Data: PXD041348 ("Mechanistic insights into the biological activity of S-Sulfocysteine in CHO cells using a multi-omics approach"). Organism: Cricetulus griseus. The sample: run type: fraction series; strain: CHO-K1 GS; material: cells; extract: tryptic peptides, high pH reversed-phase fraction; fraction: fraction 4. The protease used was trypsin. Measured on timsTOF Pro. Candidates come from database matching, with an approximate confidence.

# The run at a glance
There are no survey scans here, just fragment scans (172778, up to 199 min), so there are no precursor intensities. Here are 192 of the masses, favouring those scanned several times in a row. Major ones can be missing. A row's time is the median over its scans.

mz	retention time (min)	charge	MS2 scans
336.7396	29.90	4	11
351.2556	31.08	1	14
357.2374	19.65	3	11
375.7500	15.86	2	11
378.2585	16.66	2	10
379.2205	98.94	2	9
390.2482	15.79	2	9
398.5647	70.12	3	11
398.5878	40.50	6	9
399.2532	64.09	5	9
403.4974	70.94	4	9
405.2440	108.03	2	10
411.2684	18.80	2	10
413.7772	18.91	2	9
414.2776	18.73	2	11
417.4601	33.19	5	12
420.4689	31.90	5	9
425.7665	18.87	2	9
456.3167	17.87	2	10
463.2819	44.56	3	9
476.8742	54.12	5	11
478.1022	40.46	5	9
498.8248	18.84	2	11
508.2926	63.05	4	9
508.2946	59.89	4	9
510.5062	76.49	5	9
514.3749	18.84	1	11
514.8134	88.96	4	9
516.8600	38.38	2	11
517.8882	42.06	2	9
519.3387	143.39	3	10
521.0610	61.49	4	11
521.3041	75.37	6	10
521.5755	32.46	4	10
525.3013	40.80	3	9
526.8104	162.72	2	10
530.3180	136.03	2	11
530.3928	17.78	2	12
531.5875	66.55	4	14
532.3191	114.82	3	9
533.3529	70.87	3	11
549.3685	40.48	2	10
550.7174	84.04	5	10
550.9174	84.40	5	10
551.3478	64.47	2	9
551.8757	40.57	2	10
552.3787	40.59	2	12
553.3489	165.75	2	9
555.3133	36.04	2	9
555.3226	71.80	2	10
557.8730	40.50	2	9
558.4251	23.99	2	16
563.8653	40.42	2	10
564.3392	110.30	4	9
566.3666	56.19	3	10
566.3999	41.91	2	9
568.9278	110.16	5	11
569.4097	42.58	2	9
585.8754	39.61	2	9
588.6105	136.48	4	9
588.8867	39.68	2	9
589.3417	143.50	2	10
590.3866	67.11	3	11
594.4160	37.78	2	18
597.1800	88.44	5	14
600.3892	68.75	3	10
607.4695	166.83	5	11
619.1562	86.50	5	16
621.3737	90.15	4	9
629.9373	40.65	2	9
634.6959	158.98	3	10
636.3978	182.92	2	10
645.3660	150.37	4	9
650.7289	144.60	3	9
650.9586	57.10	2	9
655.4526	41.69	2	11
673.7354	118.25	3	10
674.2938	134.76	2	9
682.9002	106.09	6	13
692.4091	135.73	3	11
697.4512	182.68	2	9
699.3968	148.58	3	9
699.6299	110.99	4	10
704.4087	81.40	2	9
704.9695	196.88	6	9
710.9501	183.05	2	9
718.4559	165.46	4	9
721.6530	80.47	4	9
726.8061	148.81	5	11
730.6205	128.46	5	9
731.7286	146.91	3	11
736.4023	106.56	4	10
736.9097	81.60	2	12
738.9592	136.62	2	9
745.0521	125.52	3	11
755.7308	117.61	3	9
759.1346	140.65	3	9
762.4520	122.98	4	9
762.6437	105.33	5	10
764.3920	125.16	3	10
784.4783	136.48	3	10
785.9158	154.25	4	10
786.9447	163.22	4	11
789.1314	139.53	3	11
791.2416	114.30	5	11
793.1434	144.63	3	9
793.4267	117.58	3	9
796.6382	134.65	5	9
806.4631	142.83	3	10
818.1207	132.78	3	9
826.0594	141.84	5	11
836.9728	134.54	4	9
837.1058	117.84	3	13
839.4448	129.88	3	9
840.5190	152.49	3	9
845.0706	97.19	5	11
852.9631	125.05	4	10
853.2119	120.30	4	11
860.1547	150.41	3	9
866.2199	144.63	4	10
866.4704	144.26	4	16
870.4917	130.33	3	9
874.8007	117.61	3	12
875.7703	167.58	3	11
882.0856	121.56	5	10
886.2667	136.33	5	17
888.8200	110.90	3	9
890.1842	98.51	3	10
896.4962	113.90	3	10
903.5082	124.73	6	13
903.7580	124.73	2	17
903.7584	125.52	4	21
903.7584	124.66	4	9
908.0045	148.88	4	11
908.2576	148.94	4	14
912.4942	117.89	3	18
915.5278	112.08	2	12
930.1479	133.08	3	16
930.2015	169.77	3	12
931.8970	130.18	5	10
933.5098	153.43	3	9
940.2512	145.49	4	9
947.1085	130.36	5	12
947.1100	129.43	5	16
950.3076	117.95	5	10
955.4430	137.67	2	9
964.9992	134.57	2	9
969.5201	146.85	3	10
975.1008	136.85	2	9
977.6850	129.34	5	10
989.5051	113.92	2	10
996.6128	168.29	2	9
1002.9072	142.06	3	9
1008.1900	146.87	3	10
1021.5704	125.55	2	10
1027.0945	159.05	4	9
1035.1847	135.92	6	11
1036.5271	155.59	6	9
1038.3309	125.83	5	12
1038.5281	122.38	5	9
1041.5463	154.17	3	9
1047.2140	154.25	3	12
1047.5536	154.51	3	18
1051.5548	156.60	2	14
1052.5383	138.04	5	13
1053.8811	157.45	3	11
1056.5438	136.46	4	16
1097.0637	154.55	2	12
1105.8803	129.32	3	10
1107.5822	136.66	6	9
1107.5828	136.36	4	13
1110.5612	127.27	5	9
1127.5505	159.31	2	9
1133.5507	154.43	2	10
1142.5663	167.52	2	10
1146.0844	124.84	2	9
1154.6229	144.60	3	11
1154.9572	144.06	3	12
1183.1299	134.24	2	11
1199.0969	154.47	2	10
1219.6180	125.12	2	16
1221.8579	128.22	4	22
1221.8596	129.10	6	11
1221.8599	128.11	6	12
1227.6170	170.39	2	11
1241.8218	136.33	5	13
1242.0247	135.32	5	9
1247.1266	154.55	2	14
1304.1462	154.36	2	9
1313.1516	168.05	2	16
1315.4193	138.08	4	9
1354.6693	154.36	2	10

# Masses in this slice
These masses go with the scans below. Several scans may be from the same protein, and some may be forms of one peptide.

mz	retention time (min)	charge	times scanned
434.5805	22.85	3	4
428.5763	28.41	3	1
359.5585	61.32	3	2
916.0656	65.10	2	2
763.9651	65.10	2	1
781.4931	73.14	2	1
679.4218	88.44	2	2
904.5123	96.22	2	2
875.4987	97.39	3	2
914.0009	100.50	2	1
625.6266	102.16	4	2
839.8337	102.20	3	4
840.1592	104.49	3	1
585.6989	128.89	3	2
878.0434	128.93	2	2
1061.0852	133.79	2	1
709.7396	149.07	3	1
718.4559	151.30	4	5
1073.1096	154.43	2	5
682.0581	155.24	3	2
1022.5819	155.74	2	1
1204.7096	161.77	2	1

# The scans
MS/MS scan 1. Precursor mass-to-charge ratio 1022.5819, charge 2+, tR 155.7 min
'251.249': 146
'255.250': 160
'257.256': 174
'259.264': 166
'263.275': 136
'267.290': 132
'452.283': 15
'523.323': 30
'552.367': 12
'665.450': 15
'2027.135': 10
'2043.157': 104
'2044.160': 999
Shortlist:
1. [+304.2071]-FAPEEISAMVLTK[+304.2071]: 90%
Peak annotations: 452.28 [b1], 523.32 [b2], 552.37 [y2], 665.45 [y3], 2044.16 [p]

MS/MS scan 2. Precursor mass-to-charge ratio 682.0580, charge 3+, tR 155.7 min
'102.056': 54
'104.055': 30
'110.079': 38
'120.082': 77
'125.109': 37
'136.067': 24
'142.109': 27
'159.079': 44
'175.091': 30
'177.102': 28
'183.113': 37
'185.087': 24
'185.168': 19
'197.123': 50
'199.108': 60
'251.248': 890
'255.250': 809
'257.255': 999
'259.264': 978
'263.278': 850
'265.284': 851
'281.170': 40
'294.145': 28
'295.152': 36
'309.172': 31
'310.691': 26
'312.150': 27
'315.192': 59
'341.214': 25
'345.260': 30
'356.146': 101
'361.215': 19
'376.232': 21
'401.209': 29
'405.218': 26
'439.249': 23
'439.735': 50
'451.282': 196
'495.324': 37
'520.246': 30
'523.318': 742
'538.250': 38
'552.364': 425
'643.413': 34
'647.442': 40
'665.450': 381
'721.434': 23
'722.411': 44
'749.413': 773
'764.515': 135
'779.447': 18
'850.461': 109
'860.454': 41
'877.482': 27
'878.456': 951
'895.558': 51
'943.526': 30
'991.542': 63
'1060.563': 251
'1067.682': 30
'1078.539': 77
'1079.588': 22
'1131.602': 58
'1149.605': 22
The same neutral mass as scan 1, in a different charge state and at about the same time. The peaks in common include scan 1's b2, y2 and y3.
Shortlist:
1. [+304.2071]-FAPEEISAMVLTK[+304.2071]: 99%
Peak annotations: 102.06 [Imm-E], 120.08 [Imm-F], 356.15 [PEE internal], 495.32 [a2], 523.32 [b2], 552.36 [y2], 647.44 [y3-H2O], 665.45 [y3], 749.41 [b4], 764.52 [y4], 850.46 [a5], 878.46 [b5], 895.56 [y5], 991.54 [b6], 1060.56 [b7-H2O], 1131.60 [b8-H2O], 1149.61 [b8]

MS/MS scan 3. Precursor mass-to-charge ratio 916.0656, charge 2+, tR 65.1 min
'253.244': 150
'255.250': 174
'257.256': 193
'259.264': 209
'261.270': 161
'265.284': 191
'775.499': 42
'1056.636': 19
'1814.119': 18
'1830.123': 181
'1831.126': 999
Shortlist:
1. [+304.2071]-STMK[+304.2071]PVQK[+304.2071]: 60%
Peak annotations: 775.50 [y4], 1056.64 [b4], 1831.13 [p]

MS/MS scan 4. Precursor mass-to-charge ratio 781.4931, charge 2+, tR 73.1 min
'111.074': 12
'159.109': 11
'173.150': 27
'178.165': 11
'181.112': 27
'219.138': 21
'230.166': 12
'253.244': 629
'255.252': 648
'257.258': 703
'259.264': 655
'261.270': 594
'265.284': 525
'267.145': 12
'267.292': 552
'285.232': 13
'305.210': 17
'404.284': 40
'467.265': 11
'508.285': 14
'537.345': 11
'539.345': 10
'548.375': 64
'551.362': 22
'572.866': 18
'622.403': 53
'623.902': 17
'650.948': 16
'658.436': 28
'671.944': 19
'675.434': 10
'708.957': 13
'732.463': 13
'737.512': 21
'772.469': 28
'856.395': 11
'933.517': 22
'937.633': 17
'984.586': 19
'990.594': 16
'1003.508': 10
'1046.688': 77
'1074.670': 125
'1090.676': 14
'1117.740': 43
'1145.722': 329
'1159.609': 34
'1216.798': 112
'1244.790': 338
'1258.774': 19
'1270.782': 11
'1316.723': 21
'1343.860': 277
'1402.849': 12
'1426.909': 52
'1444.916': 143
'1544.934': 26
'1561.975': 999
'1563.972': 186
Shortlist:
1. [+304.2071]-K[+304.2071]VTHAVVTV: 90%
Peak annotations: 219.14 [y2], 737.51 [b1], 937.63 [b3], 1046.69 [a4], 1074.67 [b4], 1145.72 [b5], 1216.80 [a6], 1244.79 [b6], 1343.86 [b7], 1426.91 [b8-H2O], 1444.92 [b8], 1561.98 [p]

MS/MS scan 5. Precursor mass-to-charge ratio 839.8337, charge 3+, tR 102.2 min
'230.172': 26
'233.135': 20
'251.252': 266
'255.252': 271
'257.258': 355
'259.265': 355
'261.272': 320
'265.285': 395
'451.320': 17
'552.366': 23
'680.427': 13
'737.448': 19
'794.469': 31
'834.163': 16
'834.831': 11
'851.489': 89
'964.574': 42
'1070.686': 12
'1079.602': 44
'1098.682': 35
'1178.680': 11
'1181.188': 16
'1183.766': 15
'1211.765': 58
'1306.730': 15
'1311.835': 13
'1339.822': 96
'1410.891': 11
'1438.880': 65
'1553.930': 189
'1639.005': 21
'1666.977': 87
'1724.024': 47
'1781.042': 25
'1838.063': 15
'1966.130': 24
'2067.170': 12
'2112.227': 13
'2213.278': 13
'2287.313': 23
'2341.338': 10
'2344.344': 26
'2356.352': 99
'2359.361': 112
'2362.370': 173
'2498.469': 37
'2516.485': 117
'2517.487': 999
Shortlist:
1. [+304.2071]-TK[+304.2071]PYIQVDIGGGQTK[+304.2071]: 99%
Peak annotations: 451.32 [y1], 552.37 [y2], 680.43 [y3], 737.45 [y4], 794.47 [y5], 834.16 [p-NH3+++], 851.49 [y6], 964.57 [y7], 1070.69 [a4], 1079.60 [y8], 1098.68 [b4], 1178.68 [y9], 1183.77 [a5], 1211.77 [b5], 1306.73 [y10], 1311.84 [a6], 1339.82 [b6], 1410.89 [a7], 1438.88 [b7], 1553.93 [b8], 1724.02 [b10], 1781.04 [b11], 1838.06 [b12], 1966.13 [b13], 2067.17 [b14], 2112.23 [y14], 2517.49 [p]

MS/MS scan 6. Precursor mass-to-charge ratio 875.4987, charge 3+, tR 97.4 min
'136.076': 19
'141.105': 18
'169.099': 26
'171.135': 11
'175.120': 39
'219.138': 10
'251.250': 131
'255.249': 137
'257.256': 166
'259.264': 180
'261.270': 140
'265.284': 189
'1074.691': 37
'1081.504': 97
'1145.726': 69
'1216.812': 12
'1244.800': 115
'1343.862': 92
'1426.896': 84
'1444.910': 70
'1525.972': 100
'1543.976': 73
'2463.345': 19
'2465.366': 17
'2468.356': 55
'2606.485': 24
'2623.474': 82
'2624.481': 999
Compared with scan 4, this peptide measures about 1062.50 Da heavier. The peaks in common include that scan's b4, b5, b6, b7 and b8.
Shortlist:
1. [+304.2071]-K[+304.2071]VTHAVVTVPAYFNDAQR: 90%
Peak annotations: 136.08 [Imm-Y], 175.12 [y1], 1074.69 [b4], 1081.50 [y9], 1145.73 [b5], 1244.80 [b6], 1343.86 [b7], 1426.90 [b8-H2O], 1444.91 [b8], 1525.97 [b9-H2O], 1543.98 [b9], 2624.48 [p]

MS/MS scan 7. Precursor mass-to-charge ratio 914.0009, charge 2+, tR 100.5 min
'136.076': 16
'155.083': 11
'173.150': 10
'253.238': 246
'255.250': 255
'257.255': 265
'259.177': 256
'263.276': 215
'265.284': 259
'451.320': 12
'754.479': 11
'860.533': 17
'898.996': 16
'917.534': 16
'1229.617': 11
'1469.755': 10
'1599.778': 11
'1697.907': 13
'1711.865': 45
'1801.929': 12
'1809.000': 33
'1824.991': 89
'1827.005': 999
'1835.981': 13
Shortlist:
1. [+304.2071]-GTTYSC[+57.0215]VGVFK[+304.2071]: 80%
Peak annotations: 136.08 [Imm-Y], 451.32 [y1], 754.48 [y4], 1229.62 [b9], 1827.01 [p]

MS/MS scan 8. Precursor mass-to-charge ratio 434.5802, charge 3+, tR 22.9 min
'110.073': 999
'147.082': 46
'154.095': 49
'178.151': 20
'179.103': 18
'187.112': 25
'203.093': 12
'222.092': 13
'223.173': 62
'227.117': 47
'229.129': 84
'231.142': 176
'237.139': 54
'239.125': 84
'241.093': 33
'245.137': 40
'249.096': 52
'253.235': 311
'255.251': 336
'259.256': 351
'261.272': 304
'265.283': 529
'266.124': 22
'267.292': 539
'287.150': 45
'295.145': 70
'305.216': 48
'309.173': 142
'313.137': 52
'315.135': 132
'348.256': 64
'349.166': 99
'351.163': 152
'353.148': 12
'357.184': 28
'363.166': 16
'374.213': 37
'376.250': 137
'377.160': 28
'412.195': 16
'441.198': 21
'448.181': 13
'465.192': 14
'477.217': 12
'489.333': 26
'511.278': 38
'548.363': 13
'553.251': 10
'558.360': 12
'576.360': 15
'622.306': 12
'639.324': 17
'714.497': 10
Shortlist:
1. [+304.2071]-ALSSQHQAR: 99%
Peak annotations: 110.07 [Imm-H], 229.13 [y2-NH3], 348.26 [a1], 357.18 [y3-NH3], 374.21 [y3], 376.25 [b1], 489.33 [b2], 511.28 [y4], 548.36 [a3], 558.36 [b3-H2O], 576.36 [b3], 622.31 [y5-NH3], 639.32 [y5]

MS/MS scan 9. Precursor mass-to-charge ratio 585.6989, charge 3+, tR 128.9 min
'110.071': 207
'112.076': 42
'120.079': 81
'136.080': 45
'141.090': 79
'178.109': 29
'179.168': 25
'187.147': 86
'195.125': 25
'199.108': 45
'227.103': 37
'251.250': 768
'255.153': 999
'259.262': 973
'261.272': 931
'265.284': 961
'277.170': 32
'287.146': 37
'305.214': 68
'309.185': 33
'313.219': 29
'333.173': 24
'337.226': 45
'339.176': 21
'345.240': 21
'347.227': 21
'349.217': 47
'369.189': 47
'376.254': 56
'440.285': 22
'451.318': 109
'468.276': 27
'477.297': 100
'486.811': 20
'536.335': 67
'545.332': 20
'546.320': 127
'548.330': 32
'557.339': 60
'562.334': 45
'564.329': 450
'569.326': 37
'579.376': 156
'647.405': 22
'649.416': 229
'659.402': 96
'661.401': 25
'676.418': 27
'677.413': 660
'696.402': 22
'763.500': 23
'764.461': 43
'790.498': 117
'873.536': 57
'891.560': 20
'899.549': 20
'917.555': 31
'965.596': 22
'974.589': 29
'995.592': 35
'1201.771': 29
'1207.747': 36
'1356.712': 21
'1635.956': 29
Shortlist:
1. [+304.2071]-ATSLITTLAQK[+304.2071]: 99%
Peak annotations: 305.21 [tag ion], 376.25 [b1], 451.32 [y1], 477.30 [b2], 536.34 [a3], 546.32 [b3-H2O], 564.33 [b3], 579.38 [y2], 649.42 [a4], 659.40 [b4-H2O], 677.41 [b4], 763.50 [y4], 790.50 [b5], 873.54 [b6-H2O], 965.60 [y6], 974.59 [b7-H2O]

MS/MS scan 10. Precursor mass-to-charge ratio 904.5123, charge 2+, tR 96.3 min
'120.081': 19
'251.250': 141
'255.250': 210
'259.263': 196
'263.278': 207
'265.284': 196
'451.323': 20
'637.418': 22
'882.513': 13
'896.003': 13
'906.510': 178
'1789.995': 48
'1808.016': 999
Shortlist:
1. [+304.2071]-YGGTFQNVSVK[+304.2071]: 60%
Peak annotations: 120.08 [Imm-F], 451.32 [y1], 637.42 [y3], 896.00 [p-NH3++], 1808.02 [p]

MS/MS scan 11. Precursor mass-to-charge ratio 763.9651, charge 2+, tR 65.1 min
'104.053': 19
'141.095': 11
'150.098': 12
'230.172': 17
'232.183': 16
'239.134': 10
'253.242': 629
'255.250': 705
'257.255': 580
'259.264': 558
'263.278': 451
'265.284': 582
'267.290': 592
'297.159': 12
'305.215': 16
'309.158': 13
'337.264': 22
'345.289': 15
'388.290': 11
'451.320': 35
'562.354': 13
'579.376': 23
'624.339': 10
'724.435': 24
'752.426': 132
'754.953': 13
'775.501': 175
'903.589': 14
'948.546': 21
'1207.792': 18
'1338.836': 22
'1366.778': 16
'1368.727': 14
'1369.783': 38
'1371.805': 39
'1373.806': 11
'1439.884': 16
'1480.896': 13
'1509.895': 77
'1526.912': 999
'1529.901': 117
Shortlist:
1. STMK[+304.2071]PVQK[+304.2071]: 90%
Peak annotations: 104.05 [Imm-M], 305.22 [tag ion], 451.32 [y1], 562.35 [y2-NH3], 579.38 [y2], 724.44 [a4], 752.43 [b4], 754.95 [p-H2O++], 775.50 [y4], 948.55 [b6], 1207.79 [y5], 1338.84 [y6], 1439.88 [y7], 1526.91 [p]

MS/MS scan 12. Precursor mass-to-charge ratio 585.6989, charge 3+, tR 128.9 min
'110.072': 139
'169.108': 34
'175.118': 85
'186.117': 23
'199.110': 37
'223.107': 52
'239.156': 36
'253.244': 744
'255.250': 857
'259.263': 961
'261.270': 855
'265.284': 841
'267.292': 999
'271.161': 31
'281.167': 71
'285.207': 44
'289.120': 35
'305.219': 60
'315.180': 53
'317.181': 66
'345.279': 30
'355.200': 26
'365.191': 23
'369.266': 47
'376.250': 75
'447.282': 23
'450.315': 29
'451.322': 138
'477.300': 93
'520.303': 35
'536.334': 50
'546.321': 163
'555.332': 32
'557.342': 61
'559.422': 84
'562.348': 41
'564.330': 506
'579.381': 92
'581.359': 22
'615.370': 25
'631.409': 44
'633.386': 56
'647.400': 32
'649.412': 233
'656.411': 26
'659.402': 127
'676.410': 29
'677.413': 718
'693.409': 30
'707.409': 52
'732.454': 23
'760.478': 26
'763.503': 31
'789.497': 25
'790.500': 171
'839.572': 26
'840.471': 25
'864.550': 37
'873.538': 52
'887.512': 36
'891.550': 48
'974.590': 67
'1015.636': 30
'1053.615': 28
The same precursor as scan 9 and at about the same time. Recurring here: scan 9's b1, b2, b3, b4, b5, y1, y2 and y4.
Shortlist:
1. [+304.2071]-ATSLITTLAQK[+304.2071]: 99%
Peak annotations: 376.25 [b1], 451.32 [y1], 477.30 [b2], 536.33 [a3], 546.32 [b3-H2O], 562.35 [y2-NH3], 564.33 [b3], 579.38 [y2], 633.39 [y3-NH3], 659.40 [b4-H2O], 677.41 [b4], 763.50 [y4], 790.50 [b5], 864.55 [y5], 873.54 [b6-H2O], 891.55 [b6], 974.59 [b7-H2O]

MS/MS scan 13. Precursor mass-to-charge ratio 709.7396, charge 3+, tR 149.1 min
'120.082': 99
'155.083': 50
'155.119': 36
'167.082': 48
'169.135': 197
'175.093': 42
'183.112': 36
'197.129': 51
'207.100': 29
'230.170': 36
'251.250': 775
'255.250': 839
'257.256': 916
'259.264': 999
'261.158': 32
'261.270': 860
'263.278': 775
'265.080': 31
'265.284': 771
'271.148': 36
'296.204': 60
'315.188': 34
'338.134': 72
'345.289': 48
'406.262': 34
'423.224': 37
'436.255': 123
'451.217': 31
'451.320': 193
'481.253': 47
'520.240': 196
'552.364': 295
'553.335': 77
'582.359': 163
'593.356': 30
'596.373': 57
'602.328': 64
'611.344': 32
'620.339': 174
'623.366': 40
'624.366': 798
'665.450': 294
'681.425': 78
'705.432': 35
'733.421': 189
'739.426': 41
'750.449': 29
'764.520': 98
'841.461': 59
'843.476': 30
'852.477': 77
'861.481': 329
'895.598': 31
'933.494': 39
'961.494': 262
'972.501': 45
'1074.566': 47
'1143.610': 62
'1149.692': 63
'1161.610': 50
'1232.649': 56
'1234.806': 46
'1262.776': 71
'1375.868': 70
Shortlist:
1. [+304.2071]-TFAPEE[-18.0106]ISAMVLTK[+304.2071]: 45%
2. [+304.2071]-TFAPE[-18.0106]EISAMVLTK[+304.2071]: 45%
Peak annotations, assuming the first: 120.08 [Imm-F], 338.13 [PEE[-18.0106] internal], 406.26 [b1], 451.22 [PEE[-18.0106]I internal], 451.32 [y1], 552.36 [y2], 553.34 [b2], 596.37 [a3], 624.37 [b3], 665.45 [y3], 764.52 [y4], 852.48 [y13-H2O++], 861.48 [y13++], 933.49 [a6], 961.49 [b6], 1143.61 [b8-H2O], 1149.69 [y8-NH3], 1161.61 [b8], 1232.65 [b9]

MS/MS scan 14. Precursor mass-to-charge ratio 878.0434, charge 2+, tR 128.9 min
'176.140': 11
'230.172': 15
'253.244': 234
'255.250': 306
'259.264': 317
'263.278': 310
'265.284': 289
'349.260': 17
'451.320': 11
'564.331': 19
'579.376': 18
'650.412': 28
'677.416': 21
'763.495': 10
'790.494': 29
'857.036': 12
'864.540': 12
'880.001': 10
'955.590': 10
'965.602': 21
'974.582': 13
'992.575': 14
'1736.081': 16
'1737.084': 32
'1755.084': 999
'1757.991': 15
Same neutral mass as scan 9, at another charge and at about the same time. Recurring here: scan 9's b3, b4, b5, y1, y2, y4 and y6.
Shortlist:
1. [+304.2071]-ATSLITTLAQK[+304.2071]: 90%
Peak annotations: 451.32 [y1], 564.33 [b3], 579.38 [y2], 650.41 [y3], 677.42 [b4], 763.50 [y4], 790.49 [b5], 864.54 [y5], 965.60 [y6], 974.58 [b7-H2O], 992.58 [b7], 1755.08 [p]

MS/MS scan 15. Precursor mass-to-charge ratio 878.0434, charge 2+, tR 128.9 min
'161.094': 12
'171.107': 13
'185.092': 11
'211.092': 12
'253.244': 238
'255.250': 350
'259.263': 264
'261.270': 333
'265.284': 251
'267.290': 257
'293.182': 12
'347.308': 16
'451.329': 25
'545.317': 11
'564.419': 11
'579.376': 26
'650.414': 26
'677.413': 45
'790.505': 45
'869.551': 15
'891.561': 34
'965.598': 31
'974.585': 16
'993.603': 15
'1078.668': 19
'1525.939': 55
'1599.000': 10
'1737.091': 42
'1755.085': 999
Same precursor as scan 14 and at about the same time. Shared peaks include scan 14's b4, b5, y2, y3 and y6.
Shortlist:
1. [+304.2071]-ATSLITTLAQK[+304.2071]: 85%
Peak annotations: 579.38 [y2], 650.41 [y3], 677.41 [b4], 790.51 [b5], 869.55 [p-NH3++], 891.56 [b6], 965.60 [y6], 974.59 [b7-H2O], 1078.67 [y7], 1755.09 [p]

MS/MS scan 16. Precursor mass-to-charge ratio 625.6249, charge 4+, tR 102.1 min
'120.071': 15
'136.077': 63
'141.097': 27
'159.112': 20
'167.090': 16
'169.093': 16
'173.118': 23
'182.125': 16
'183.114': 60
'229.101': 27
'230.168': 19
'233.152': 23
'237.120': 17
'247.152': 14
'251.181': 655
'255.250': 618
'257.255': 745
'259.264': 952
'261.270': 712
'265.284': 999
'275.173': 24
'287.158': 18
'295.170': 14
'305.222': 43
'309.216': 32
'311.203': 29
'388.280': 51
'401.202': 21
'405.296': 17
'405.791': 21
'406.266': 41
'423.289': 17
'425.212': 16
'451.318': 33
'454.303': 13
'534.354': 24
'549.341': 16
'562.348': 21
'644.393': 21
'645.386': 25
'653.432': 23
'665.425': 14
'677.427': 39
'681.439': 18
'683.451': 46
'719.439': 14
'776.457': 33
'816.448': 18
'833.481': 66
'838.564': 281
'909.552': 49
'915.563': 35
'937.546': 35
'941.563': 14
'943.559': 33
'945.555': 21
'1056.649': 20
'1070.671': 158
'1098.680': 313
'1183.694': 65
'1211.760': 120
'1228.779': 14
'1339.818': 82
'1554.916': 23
Compared with scan 5, this peptide measures about 18.01 Da lighter. Shared peaks include that scan's b4, b5, b6 and y1. Moved by the same mass: that scan's y2 to 534.35, y4 to 719.44, y5 to 776.46, y6 to 833.48.
Shortlist:
1. [+304.2071]-TK[+304.2071]PYIQVDIGGGQT[-18.0106]K[+304.2071]: 90%
Peak annotations: 136.08 [Imm-Y], 406.27 [b1], 451.32 [y1], 534.35 [y2], 645.39 [y3-NH3], 719.44 [y4], 776.46 [y5], 816.45 [y6-NH3], 833.48 [y6], 838.56 [b2], 1098.68 [b4], 1211.76 [b5], 1339.82 [b6]

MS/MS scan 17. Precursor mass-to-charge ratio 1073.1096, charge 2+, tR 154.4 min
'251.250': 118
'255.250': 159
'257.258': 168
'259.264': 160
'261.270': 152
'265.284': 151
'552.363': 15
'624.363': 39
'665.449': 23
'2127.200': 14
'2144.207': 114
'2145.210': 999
Relative to scan 2, the neutral mass is about 101.05 Da heavier. Recurring here: that scan's y2 and y3. Shifted by that mass: scan 2's b2 to 624.36 (b3 here).
Shortlist:
1. [+304.2071]-TFAPEEISAMVLTK[+304.2071]: 60%
Peak annotations: 552.36 [y2], 624.36 [b3], 665.45 [y3], 2145.21 [p]

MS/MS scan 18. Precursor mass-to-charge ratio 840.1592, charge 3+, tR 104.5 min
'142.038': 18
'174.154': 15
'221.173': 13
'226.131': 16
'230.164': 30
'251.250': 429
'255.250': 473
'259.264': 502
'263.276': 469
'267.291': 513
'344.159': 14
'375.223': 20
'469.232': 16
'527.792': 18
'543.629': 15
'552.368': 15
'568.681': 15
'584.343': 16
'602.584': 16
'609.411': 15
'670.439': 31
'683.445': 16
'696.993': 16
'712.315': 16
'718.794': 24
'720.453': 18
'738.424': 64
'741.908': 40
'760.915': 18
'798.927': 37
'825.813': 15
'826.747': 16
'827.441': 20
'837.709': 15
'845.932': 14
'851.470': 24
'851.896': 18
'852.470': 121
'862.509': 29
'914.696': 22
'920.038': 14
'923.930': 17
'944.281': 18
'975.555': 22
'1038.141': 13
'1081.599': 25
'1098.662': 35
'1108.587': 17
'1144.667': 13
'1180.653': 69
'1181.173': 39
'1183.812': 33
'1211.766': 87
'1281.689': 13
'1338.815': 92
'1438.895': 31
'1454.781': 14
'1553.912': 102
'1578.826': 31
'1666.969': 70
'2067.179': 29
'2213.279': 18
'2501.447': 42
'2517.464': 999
Against scan 5, the neutral mass is about 0.98 Da heavier. Shared peaks include scan 5's b4, b5, b7, b8 and y2. Shifted by that mass: scan 5's y4 to 738.42, y6 to 852.47.
Shortlist:
1. [+304.2071]-TK[+304.2071]PYIQVDIGGGQ[+0.9840]TK[+304.2071]: 80%
Peak annotations: 552.37 [y2], 738.42 [y4], 852.47 [y6], 862.51 [b10++], 975.56 [b13-NH3++], 1098.66 [b4], 1211.77 [b5], 1438.90 [b7], 1553.91 [b8]

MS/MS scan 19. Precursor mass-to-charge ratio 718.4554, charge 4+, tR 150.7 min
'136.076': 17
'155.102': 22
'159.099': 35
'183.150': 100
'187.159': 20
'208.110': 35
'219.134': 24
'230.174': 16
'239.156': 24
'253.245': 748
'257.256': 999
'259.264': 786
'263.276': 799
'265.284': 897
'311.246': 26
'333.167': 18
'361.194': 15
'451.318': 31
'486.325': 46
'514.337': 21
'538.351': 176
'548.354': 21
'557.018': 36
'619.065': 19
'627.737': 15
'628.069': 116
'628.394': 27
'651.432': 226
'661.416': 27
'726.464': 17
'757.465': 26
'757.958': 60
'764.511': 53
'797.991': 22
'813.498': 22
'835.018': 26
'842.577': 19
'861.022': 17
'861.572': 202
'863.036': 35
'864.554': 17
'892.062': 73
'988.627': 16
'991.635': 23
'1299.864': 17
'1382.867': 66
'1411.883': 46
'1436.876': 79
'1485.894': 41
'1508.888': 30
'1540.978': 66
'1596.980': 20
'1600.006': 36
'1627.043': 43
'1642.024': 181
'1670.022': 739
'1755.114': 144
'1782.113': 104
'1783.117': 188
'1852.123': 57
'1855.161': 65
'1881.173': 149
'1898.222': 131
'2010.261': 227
Shortlist:
1. [+304.2071]-K[+304.2071]K[+304.2071]ELEEIVQPIISK[+304.2071]: 99%
Peak annotations: 451.32 [y1], 514.34 [b5+++], 538.35 [y2], 628.07 [b8+++], 651.43 [y3], 764.51 [y4], 861.57 [y5], 892.06 [b7++], 1540.98 [b5], 1642.02 [a6], 1670.02 [b6], 1755.11 [a7], 1783.12 [b7], 2010.26 [b9]

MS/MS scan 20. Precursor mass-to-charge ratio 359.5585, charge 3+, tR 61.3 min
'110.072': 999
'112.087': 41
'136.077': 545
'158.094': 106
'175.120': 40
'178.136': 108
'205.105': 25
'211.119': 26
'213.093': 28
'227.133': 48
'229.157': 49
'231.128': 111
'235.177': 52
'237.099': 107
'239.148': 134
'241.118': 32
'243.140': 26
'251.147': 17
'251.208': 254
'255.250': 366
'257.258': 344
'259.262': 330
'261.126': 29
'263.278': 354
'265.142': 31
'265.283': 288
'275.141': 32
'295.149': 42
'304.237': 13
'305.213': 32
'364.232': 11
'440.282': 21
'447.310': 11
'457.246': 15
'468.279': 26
Shortlist: no confident match

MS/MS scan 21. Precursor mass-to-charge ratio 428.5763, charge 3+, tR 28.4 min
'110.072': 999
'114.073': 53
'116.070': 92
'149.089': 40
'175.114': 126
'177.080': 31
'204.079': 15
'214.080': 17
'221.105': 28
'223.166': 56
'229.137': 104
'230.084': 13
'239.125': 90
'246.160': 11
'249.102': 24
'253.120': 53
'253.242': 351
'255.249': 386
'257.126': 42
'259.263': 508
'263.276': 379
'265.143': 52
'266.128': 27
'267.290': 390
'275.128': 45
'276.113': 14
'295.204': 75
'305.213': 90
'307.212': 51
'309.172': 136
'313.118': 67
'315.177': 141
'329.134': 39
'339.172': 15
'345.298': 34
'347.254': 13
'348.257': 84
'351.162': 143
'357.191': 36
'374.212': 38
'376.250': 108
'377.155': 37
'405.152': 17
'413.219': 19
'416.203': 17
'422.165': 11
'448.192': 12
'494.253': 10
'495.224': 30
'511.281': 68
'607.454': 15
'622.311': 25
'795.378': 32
Shortlist:
1. [+304.2071]-ALSS[-18.0106]QHQAR: 20%
2. [+304.2071]-ALS[-18.0106]SQHQAR: 20%
Peak annotations, assuming the first: 110.07 [Imm-H], 246.16 [y2], 305.21 [tag ion], 348.26 [a1], 357.19 [y3-NH3], 374.21 [y3], 376.25 [b1], 494.25 [y4-NH3], 511.28 [y4], 622.31 [y5-NH3], 795.38 [y7]

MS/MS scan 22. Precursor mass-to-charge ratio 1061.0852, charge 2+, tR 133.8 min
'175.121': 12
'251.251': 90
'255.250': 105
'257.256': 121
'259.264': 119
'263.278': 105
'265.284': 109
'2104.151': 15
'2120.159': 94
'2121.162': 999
Shortlist:
1. [+304.2071]-AK[+304.2071]FEELNMDLFR: 60%
Peak annotations: 175.12 [y1], 2121.16 [p]

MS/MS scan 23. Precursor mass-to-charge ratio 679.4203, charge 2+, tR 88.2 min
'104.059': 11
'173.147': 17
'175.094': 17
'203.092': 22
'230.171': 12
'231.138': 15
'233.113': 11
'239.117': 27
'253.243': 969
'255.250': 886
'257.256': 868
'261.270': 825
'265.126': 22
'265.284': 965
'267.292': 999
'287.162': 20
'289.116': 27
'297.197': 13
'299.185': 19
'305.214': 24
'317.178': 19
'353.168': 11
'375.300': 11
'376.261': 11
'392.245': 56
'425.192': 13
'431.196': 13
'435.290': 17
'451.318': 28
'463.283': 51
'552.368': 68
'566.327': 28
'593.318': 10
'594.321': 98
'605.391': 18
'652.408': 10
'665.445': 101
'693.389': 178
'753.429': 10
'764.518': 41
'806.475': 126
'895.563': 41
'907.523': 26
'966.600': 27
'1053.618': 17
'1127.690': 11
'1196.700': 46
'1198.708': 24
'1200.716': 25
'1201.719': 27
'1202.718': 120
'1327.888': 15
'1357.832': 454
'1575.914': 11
Against scan 2, the neutral mass is about 686.33 Da lighter. Recurring here: that scan's y2, y3, y4 and y5. Shifted by that mass: that scan's b8 to 463.28 (b2 here).
Shortlist:
1. [+304.2071]-SAMVLTK[+304.2071]: 90%
Peak annotations: 305.21 [tag ion], 392.25 [b1], 435.29 [a2], 451.32 [y1], 463.28 [b2], 552.37 [y2], 566.33 [a3], 594.32 [b3], 665.45 [y3], 693.39 [b4], 764.52 [y4], 806.48 [b5], 895.56 [y5], 907.52 [b6], 966.60 [y6], 1357.83 [p]

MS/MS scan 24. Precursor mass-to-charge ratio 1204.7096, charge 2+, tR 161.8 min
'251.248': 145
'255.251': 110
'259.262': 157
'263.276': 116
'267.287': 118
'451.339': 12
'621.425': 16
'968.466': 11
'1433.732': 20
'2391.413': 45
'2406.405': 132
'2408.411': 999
Shortlist:
1. [+304.2071]-NNGVLFENQLLQIGLK[+304.2071]: 60%
Peak annotations: 621.43 [y3], 2408.41 [p]

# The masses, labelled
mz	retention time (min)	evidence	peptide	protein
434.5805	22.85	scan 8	[+304.2071]-ALSSQHQAR	HSPA5
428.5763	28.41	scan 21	[+304.2071]-ALSS[-18.0106]QHQAR (only a guess)	HSPA5, if the peptide is right
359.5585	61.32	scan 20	unassigned	-
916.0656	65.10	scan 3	[+304.2071]-STMK[+304.2071]PVQK[+304.2071] (uncertain)	HSPA5, if the peptide is right
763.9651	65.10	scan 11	STMK[+304.2071]PVQK[+304.2071]	HSPA5
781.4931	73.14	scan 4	[+304.2071]-K[+304.2071]VTHAVVTV	HSPA5
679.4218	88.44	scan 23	[+304.2071]-SAMVLTK[+304.2071]	HSPA5
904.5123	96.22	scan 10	[+304.2071]-YGGTFQNVSVK[+304.2071] (uncertain)	Ap2a2, if the peptide is right
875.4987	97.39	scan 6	[+304.2071]-K[+304.2071]VTHAVVTVPAYFNDAQR	HSPA5
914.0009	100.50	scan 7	[+304.2071]-GTTYSC[+57.0215]VGVFK[+304.2071] (uncertain)	HSPA5, if the peptide is right
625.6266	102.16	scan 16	[+304.2071]-TK[+304.2071]PYIQVDIGGGQT[-18.0106]K[+304.2071]	HSPA5
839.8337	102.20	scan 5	[+304.2071]-TK[+304.2071]PYIQVDIGGGQTK[+304.2071]	HSPA5
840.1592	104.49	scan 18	[+304.2071]-TK[+304.2071]PYIQVDIGGGQ[+0.9840]TK[+304.2071] (uncertain)	HSPA5, if the peptide is right
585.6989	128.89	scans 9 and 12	[+304.2071]-ATSLITTLAQK[+304.2071]	Ap2a2
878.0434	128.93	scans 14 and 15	[+304.2071]-ATSLITTLAQK[+304.2071]	Ap2a2
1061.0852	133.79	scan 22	[+304.2071]-AK[+304.2071]FEELNMDLFR (uncertain)	HSPA5, if the peptide is right
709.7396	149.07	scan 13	[+304.2071]-TFAPEE[-18.0106]ISAMVLTK[+304.2071] (site uncertain)	HSPA5
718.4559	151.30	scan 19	[+304.2071]-K[+304.2071]K[+304.2071]ELEEIVQPIISK[+304.2071]	HSPA5
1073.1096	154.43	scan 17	[+304.2071]-TFAPEEISAMVLTK[+304.2071] (uncertain)	HSPA5, if the peptide is right
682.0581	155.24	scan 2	[+304.2071]-FAPEEISAMVLTK[+304.2071]	HSPA5
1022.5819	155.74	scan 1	[+304.2071]-FAPEEISAMVLTK[+304.2071]	HSPA5
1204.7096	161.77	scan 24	[+304.2071]-NNGVLFENQLLQIGLK[+304.2071] (uncertain)	Ap2a2, if the peptide is right

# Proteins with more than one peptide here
- Scans 1, 2, 4, 5, 6, 8, 11, 13, 16, 19 and 23: 9 peptides of Endoplasmic reticulum chaperone BiP (HSPA5, G3I8R9). These scans cover residues 124-152, 164-181, 298-306, 337-344 and 620-633 of its 654 residues. Scans 3, 7, 17, 18, 21 and 22 may belong here too.